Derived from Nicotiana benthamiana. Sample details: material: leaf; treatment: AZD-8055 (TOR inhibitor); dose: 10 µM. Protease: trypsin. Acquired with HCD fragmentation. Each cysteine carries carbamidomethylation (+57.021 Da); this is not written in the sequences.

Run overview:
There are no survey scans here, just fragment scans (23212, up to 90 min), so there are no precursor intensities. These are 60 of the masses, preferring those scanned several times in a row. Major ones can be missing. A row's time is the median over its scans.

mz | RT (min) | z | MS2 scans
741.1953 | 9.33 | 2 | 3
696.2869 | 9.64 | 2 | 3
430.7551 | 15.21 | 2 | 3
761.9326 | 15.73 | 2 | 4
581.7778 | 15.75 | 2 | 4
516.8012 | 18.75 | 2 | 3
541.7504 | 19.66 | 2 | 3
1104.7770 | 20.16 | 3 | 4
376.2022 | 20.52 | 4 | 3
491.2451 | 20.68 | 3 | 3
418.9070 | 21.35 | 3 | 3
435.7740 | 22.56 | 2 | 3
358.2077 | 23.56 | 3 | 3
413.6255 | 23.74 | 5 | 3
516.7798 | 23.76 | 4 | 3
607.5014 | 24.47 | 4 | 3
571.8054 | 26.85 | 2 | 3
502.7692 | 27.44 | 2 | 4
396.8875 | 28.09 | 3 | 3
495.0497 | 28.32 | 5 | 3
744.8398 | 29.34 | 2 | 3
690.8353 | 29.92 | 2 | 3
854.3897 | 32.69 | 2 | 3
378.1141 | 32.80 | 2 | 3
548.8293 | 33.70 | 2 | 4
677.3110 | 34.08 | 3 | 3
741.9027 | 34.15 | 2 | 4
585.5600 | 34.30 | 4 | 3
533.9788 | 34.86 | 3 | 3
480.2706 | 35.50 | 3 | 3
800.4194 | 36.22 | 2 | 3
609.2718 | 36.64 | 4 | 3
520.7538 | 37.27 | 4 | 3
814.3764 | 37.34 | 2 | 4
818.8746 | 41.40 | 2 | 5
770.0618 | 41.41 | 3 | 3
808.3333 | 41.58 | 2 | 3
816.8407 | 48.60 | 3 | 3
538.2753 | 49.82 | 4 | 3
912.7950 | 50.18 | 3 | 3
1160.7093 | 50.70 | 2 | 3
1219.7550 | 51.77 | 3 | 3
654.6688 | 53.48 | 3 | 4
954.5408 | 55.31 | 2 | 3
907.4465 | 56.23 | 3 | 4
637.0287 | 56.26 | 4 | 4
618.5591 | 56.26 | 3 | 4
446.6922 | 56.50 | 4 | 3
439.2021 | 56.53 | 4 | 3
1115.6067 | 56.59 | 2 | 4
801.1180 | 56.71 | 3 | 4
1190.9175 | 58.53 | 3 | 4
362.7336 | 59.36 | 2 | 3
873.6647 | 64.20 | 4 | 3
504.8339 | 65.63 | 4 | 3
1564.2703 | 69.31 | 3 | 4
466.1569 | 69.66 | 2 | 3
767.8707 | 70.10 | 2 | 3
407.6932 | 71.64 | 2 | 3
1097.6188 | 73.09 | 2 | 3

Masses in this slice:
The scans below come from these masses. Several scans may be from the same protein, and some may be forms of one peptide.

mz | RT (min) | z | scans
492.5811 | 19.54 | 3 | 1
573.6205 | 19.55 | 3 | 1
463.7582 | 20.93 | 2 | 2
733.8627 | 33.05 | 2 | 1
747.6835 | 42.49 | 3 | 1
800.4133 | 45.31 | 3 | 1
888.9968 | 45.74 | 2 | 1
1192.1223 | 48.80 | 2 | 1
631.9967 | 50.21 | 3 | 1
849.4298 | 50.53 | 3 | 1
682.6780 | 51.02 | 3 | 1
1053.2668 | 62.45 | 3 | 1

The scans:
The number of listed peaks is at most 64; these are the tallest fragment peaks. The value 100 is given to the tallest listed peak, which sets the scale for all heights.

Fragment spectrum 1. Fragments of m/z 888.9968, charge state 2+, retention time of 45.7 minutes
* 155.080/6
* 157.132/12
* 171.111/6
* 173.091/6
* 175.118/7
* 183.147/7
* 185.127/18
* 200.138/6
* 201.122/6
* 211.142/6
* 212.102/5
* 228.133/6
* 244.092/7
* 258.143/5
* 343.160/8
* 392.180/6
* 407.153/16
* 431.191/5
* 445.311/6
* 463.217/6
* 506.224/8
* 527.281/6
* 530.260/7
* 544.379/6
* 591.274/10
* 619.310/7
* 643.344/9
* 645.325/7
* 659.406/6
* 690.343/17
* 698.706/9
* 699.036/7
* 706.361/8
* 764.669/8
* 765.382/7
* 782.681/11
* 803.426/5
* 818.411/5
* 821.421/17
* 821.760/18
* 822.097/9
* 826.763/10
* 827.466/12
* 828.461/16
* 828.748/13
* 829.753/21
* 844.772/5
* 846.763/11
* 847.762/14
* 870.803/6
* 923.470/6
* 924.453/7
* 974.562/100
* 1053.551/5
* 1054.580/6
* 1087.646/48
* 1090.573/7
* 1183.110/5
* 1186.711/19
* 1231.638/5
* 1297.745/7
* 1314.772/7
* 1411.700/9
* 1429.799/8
Leading candidate: ALYDQVLPAFDVLGKK
How sure: confident, 99%
Peak assignments: 445.311: y4, 544.379: y5, 659.406: y6, 974.562: y9, 1087.646: y10, 1186.711: y11, 1314.772: y12, 1429.799: y13, 185.127: b2, 463.217: b4, 591.274: b5, 690.343: b6, 803.426: b7, 1297.745: y12-NH3, 157.132: a2, 171.111: LG internal, 183.147: LP-CO internal, 200.138: QV-CO internal, 211.142: LP internal, 228.133: QV internal, 244.092: DQ internal, 343.160: DQV internal, 392.180: LYD internal, 407.153: YDQ internal, 431.191: PAFD internal, 506.224: YDQV internal, 530.260: PAFDV internal, 643.344: PAFDVL internal

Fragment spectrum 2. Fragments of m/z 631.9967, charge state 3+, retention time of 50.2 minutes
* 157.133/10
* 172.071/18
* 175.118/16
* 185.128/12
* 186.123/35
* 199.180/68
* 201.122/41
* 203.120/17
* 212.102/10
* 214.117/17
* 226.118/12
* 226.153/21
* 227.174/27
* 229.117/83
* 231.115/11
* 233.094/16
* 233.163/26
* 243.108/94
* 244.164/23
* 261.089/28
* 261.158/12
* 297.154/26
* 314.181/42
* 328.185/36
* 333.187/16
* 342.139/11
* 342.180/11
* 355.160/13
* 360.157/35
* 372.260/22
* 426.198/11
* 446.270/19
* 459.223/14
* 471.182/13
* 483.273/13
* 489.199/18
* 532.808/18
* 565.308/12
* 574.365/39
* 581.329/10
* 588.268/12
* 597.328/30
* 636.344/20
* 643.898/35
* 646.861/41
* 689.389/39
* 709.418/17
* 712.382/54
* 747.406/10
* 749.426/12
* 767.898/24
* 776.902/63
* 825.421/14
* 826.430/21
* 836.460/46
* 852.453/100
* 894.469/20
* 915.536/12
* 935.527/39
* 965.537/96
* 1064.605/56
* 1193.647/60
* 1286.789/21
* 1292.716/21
Leading candidate: AGNVEMVEVIYDKLTGR
How sure: confident, 99%
Peak assignments: 175.118: y1, 333.187: y3, 446.270: y4, 574.365: y5, 689.389: y6, 852.453: y7, 965.537: y8, 483.273: y8 2+, 1064.605: y9, 532.808: y9 2+, 1193.647: y10, 597.328: y10 2+, 1292.716: y11, 646.861: y11 2+, 712.382: y12 2+, 776.902: y13 2+, 826.430: y14 2+, 243.108: b3, 767.898: y13-H2O 2+, 172.071: GN internal, 186.123: NV-CO internal, 201.122: VE-CO internal, 203.120: MV-CO internal, 214.117: NV internal, 229.117: VE internal, 231.115: MV internal, 233.094: EM-CO internal, 261.089: EM internal, 328.185: VEV internal, 360.157: VEM internal, 459.223: VEMV internal, 489.199: EMVE internal

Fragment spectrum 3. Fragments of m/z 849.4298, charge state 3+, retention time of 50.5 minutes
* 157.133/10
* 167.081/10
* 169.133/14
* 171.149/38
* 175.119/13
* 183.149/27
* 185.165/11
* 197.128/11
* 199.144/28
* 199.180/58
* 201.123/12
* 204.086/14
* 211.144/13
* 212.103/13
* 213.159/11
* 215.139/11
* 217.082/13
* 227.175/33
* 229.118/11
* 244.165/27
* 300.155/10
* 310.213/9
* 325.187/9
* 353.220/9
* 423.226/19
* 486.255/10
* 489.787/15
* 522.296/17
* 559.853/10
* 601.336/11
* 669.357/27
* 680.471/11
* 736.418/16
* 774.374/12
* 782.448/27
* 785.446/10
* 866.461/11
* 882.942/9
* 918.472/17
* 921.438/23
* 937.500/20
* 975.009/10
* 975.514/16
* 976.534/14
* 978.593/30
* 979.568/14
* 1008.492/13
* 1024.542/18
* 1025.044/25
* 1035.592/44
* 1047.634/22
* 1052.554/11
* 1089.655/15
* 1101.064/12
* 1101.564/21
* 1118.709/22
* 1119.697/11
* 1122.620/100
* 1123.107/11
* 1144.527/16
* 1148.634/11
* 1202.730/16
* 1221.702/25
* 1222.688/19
Leading candidate: VVSEASSNFGPSYVSGPVLFVFEK
How sure: confident, 99%
Peak assignments: 423.226: y3, 522.296: y4, 669.357: y5, 782.448: y6, 489.787: y8 2+, 1035.592: y9, 1122.620: y10, 1221.702: y11, 199.144: b2, 486.255: b5, 774.374: b8, 921.438: b9, 1144.527: b12-H2O, 171.149: a2, 310.213: PVL internal

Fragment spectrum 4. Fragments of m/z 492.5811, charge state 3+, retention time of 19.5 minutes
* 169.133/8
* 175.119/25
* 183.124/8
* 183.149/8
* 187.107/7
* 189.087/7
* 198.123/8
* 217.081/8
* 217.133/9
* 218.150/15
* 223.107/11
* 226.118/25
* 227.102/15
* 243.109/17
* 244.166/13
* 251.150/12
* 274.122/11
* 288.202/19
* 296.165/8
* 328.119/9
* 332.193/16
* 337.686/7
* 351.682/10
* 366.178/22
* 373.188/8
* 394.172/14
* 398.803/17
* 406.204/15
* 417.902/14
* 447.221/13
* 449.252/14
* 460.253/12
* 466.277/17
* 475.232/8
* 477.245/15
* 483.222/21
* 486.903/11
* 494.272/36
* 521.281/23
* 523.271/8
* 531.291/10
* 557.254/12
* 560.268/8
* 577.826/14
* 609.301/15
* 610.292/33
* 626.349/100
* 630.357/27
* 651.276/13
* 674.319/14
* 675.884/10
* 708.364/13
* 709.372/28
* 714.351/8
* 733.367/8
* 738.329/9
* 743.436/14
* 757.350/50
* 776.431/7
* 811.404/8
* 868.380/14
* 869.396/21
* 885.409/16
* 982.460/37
Leading candidate: KDIHPQFYDNAK
How sure: confident, 99%
Peak assignments: 218.150: y2, 332.193: y3, 447.221: y4, 757.350: y6, 885.409: y7, 982.460: y8, 560.268: y9 2+, 674.319: y11 2+, 494.272: b4, 296.165: b5 2+, 868.380: y7-NH3, 483.222: y8-NH3 2+, 226.118: b2-H2O, 227.102: b2-NH3, 477.245: b4-NH3, 351.682: b6-NH3 2+, 466.277: a4, 486.903: prec-NH3 3+, 366.178: DIH internal, 373.188: PQF internal, 651.276: PQFYD internal

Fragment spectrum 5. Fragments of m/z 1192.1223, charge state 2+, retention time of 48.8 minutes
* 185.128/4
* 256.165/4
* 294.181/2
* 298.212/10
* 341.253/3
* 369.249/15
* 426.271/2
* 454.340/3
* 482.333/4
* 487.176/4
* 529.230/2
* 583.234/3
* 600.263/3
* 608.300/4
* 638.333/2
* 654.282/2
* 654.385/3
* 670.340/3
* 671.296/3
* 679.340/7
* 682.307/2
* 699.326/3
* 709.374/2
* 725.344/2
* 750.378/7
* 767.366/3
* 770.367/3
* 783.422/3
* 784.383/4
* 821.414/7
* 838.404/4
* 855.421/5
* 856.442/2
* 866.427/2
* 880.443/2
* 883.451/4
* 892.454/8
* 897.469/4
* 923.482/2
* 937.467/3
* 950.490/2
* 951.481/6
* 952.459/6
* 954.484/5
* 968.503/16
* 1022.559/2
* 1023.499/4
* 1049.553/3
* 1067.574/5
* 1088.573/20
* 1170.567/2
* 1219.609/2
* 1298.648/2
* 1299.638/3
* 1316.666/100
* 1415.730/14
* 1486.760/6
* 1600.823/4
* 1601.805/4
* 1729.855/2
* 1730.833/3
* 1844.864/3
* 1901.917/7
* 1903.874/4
Leading candidate: LALALGDENAVPMPVAAAANEAFK
How sure: confident, 99%
Peak assignments: 294.181: y2, 608.300: y5, 679.340: y6, 750.378: y7, 821.414: y8, 892.454: y9, 1088.573: y11, 1219.609: y12, 1316.666: y13, 1415.730: y14, 1486.760: y15, 1600.823: y16, 1729.855: y17, 1844.864: y18, 1901.917: y19, 185.128: b2, 298.212: b3, 369.249: b4, 482.333: b5, 654.385: b7, 783.422: b8, 897.469: b9, 968.503: b10, 1067.574: b11, 1298.648: y13-H2O, 1299.638: y13-NH3, 880.443: b9-NH3, 950.490: b10-H2O, 951.481: b10-NH3, 1049.553: b11-H2O, 341.253: a4, 454.340: a5, 256.165: ALA internal

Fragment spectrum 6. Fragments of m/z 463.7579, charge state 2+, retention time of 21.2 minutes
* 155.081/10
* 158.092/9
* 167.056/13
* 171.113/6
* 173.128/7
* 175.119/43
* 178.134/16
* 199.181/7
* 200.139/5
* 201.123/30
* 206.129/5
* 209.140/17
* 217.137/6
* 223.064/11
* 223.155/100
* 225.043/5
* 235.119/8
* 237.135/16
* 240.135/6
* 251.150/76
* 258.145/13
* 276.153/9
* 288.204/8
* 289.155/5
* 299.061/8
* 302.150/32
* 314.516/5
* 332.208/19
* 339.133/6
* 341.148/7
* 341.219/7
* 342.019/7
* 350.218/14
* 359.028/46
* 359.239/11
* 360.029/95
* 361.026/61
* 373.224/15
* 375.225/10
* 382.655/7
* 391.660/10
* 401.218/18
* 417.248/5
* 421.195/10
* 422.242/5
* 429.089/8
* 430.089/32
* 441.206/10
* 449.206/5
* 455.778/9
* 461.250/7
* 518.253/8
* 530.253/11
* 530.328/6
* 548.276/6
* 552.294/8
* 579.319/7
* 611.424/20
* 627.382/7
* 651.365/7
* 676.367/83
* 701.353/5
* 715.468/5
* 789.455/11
Leading candidate: HLPGFVEK
How sure: confident, 98%
Peak assignments: 276.153: y2, 375.225: y3, 579.319: y5, 676.367: y6, 789.455: y7, 251.150: b2, 552.294: b5, 651.365: b6, 258.145: y2-H2O, 223.155: a2, 302.150: PGF internal, 401.218: PGFV internal

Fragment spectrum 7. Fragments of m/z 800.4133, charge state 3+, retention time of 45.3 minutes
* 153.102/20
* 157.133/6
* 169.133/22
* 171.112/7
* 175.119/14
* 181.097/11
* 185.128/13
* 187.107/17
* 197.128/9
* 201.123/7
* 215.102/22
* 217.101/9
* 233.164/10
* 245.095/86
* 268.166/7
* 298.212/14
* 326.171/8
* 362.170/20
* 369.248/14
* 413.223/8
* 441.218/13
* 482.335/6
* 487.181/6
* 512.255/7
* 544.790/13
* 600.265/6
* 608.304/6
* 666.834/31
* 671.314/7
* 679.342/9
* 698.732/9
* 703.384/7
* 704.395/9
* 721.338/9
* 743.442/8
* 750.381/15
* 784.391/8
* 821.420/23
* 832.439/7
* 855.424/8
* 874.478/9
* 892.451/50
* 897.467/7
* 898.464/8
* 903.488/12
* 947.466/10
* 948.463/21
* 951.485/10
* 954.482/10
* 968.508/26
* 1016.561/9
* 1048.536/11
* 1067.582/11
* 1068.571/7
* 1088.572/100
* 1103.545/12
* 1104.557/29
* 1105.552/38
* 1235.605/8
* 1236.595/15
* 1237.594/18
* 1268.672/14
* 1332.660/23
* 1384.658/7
Relative to scan 5, the neutral mass is about 15.99 Da heavier. Recurring here: that scan's b10, b11, y5, y6, y7, y8, y9 and y11. Shifted by that mass: that scan's y12 to 1235.605, y13 to 1332.660.
Leading candidate: LALALGDENAVPM(ox)PVAAAANEAFK
How sure: confident, 99%
Peak assignments: 608.304: y5, 679.342: y6, 750.381: y7, 821.420: y8, 892.451: y9, 1088.572: y11, 544.790: y11 2+, 1235.605: y12, 1332.660: y13, 666.834: y13 2+, 185.128: b2, 298.212: b3, 369.248: b4, 482.335: b5, 897.467: b9, 968.508: b10, 1067.582: b11, 951.485: b10-NH3, 157.133: a2, 268.166: AVP internal, 441.218: VPM(ox)P internal, 512.255: PM(ox)PVA internal, 898.464: b9 13C

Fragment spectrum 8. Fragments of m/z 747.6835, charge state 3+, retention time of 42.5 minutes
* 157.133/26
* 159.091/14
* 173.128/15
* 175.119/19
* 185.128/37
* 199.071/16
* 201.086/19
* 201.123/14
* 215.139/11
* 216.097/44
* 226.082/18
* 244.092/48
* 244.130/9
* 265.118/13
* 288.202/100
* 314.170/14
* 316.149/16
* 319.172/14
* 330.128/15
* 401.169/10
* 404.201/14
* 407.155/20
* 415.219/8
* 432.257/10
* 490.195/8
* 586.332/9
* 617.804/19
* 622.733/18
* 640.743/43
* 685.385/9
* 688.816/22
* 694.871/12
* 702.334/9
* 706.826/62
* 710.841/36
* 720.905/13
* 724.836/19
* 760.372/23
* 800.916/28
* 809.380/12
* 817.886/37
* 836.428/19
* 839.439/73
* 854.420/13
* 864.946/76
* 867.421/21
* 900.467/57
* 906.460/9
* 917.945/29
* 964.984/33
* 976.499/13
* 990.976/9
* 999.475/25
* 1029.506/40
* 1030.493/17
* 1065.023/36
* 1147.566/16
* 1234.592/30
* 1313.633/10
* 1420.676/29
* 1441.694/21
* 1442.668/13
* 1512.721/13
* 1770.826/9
Leading candidate: NEYTVDVWSGNHPFYLGSR
How sure: confident, 99%
Peak assignments: 175.119: y1, 319.172: y3, 432.257: y4, 839.439: y7, 976.499: y8, 1147.566: y10, 1234.592: y11, 617.804: y11 2+, 1420.676: y12, 710.841: y12 2+, 760.372: y13 2+, 817.886: y14 2+, 867.421: y15 2+, 917.945: y16 2+, 999.475: y17 2+, 244.092: b2, 407.155: b3, 809.380: y14-NH3 2+, 226.082: b2-H2O, 490.195: b4-H2O, 216.097: a2, 314.170: VDV internal, 316.149: TVD internal, 415.219: TVDV internal, 159.091: imm W

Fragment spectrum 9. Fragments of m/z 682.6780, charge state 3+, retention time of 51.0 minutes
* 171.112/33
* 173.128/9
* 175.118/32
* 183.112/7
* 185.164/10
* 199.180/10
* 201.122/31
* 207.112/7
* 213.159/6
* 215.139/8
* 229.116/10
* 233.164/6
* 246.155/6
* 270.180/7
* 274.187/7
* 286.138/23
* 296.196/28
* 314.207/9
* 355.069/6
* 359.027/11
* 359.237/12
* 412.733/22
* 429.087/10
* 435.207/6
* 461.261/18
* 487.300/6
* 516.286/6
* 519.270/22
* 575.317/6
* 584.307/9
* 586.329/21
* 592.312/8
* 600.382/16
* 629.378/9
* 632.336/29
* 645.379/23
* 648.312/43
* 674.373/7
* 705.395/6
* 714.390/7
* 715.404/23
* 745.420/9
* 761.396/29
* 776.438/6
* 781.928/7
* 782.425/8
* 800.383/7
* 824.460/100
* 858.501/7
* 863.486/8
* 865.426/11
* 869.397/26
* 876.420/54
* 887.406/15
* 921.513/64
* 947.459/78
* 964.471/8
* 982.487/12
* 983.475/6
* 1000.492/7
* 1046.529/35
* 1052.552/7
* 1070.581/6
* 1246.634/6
Leading candidate: VAVEGQSESIVADIENMVR
How sure: confident, 99%
Peak assignments: 175.118: y1, 274.187: y2, 519.270: y4, 648.312: y5, 761.396: y6, 876.420: y7, 947.459: y8, 1046.529: y9, 1246.634: y11, 171.112: b2, 270.180: b3, 584.307: b6, 800.383: b8, 887.406: b9, 1000.492: b10, 869.397: b9-H2O, 982.487: b10-H2O, 983.475: b10-NH3, 286.138: VEG internal

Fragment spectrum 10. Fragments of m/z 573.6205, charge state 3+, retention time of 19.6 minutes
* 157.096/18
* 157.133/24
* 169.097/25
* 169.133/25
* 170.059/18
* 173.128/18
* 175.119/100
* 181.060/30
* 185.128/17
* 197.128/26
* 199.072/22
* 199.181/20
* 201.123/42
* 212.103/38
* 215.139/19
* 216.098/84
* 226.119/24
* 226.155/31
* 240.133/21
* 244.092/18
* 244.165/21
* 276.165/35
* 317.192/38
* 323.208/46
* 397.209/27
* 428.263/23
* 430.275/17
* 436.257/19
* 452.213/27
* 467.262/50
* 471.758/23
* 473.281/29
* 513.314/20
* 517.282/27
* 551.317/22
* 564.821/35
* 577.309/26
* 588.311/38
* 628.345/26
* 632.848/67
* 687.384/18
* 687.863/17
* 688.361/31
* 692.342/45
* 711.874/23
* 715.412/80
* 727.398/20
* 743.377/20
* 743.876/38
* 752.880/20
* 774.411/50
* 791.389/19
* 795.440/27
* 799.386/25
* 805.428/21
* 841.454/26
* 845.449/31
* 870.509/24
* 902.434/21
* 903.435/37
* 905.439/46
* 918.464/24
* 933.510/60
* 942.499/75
Leading candidate: SQQDINKNVDM(ox)IAAR
How sure: confident, 99%
Peak assignments: 175.119: y1, 317.192: y3, 430.275: y4, 577.309: y5, 692.342: y6, 905.439: y8, 517.282: y9 2+, 688.361: y12 2+, 216.098: b2, 513.314: y5-CH4SO, 628.345: y6-CH4SO, 841.454: y8-CH4SO, 743.377: y13-H2O 2+, 743.876: y13-NH3 2+, 199.072: b2-NH3

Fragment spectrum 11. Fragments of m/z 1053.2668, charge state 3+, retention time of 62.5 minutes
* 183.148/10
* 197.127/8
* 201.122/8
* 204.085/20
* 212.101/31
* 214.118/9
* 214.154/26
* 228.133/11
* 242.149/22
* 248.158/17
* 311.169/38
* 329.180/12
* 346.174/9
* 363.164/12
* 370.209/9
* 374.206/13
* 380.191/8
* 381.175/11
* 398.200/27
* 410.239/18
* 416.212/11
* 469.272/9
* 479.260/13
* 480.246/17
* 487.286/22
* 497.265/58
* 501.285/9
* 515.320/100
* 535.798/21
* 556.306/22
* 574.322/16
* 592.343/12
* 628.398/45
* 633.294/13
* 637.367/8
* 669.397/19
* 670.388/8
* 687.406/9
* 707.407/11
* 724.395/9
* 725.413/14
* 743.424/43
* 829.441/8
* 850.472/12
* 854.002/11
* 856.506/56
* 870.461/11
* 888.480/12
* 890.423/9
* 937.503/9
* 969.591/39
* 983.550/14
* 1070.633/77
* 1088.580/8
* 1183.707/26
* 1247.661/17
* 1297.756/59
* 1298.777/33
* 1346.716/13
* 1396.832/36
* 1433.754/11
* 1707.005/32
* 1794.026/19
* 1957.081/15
Leading candidate: QISSVPIYLSIYSPNVVNLTLIDLPGLTK
How sure: confident, 99%
Peak assignments: 248.158: y2, 515.320: y5, 628.398: y6, 743.424: y7, 856.506: y8, 969.591: y9, 1070.633: y10, 1183.707: y11, 1297.756: y12, 1396.832: y13, 1707.005: y16, 854.002: y16 2+, 1794.026: y17, 1957.081: y18, 242.149: b2, 329.180: b3, 416.212: b4, 725.413: b7, 888.480: b8, 1088.580: b10, 201.122: y4-NH3 2+, 311.169: b3-H2O, 398.200: b4-H2O, 497.265: b5-H2O, 707.407: b7-H2O, 870.461: b8-H2O, 983.550: b9-H2O, 1346.716: b12-H2O, 1433.754: b13-H2O, 214.154: a2, 197.127: VP internal, 212.101: PN internal, 214.118: NV internal, 228.133: NL internal, 374.206: PIY internal, 410.239: PNVV internal, 487.286: PIYL internal, 574.322: PIYLS internal, 637.367: PNVVNL internal, 687.406: PIYLSI internal

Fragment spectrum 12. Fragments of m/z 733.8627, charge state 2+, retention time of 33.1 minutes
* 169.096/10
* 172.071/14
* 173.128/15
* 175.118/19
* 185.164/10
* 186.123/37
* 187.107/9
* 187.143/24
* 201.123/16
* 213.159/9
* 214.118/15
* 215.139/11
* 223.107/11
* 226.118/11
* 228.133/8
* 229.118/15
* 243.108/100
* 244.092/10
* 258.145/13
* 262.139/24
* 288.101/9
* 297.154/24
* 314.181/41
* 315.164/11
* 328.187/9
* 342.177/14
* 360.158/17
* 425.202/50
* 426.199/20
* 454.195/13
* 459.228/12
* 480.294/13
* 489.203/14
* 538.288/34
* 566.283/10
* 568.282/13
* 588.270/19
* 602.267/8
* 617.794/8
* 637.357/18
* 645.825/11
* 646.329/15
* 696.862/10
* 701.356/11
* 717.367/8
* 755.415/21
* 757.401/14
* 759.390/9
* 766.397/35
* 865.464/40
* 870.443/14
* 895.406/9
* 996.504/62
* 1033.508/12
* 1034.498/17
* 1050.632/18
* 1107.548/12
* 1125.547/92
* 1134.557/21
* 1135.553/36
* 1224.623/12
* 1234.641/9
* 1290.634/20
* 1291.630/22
Against scan 2, the neutral mass is about 427.26 Da lighter. The peaks in common include that scan's b3. Moved by the same mass: scan 2's y6 to 262.139 (y2 here), y7 to 425.202 (y3 here), y8 to 538.288 (y4 here), y9 to 637.357 (y5 here), y10 to 766.397 (y6 here).
Leading candidate: AGNVEMVEVIYDK
How sure: confident, 99%
Peak assignments: 262.139: y2, 425.202: y3, 538.288: y4, 637.357: y5, 766.397: y6, 865.464: y7, 996.504: y8, 1125.547: y9, 1224.623: y10, 243.108: b3, 342.177: b4, 1107.548: y9-H2O, 454.195: b5-NH3, 314.181: a4, 172.071: GN internal, 185.164: VI-CO internal, 186.123: NV-CO internal, 201.123: VE-CO internal, 213.159: VI internal, 214.118: NV internal, 229.118: VE internal, 328.187: VEV internal, 360.158: VEM internal, 459.228: VEMV internal, 489.203: EMVE internal

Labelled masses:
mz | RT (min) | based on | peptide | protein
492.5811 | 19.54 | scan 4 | KDIHPQFYDNAK | 50S ribosomal protein L31 (A0A1U7XFI9)
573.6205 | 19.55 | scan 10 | SQQDINKNVDM(ox)IAAR | Dynamin-related protein 5A (A0A1U7V1G4)
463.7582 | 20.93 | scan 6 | HLPGFVEK | Glutaredoxin-dependent peroxiredoxin (A0A1U7VYZ2)
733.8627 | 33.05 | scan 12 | AGNVEMVEVIYDK | 29 kDa ribonucleoprotein A, chloroplastic (Q08935)
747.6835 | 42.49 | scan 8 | NEYTVDVWSGNHPFYLGSR | 50S ribosomal protein L31 (A0A1U7XFI9)
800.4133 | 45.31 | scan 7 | LALALGDENAVPM(ox)PVAAAANEAFK | Glyoxylate/succinic semialdehyde reductase 1 (A0A1U7VVX0)
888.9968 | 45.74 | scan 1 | ALYDQVLPAFDVLGKK | Glyoxylate/succinic semialdehyde reductase 1 (A0A1U7VVX0)
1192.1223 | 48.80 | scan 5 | LALALGDENAVPMPVAAAANEAFK | Glyoxylate/succinic semialdehyde reductase 1 (A0A1U7VVX0)
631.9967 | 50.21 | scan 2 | AGNVEMVEVIYDKLTGR | 29 kDa ribonucleoprotein A, chloroplastic (Q08935)
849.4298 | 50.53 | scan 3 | VVSEASSNFGPSYVSGPVLFVFEK | Putative plasma membrane-associated cation-binding protein 1 (A0A286RNF4)
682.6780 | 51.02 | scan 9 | VAVEGQSESIVADIENMVR | Dynamin-related protein 5A (A0A1U7V1G4)
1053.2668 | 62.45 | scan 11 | QISSVPIYLSIYSPNVVNLTLIDLPGLTK | Dynamin-related protein 5A (A0A1U7V1G4)

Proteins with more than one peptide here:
- Scans 1, 5 and 7: 2 peptides of Glyoxylate/succinic semialdehyde reductase 1 (LOC104217511, A0A1U7VVX0, Nicotiana sylvestris). These scans cover residues 142-157 and 243-266 of its 292 residues.
- Scans 2 and 12: 2 peptides of 29 kDa ribonucleoprotein A, chloroplastic (Q08935, Nicotiana sylvestris). These scans cover residues 110-126 of its 273 residues.
- Scans 4 and 8: 2 peptides of 50S ribosomal protein L31 (LOC104233516, A0A1U7XFI9, Nicotiana sylvestris). These scans cover residues 38-49 and 65-83 of its 129 residues.
- Scans 9, 10 and 11: 3 peptides of Dynamin-related protein 5A (LOC104214162, A0A1U7V1G4, Nicotiana sylvestris). These scans cover residues 119-166 and 243-257 of its 609 residues.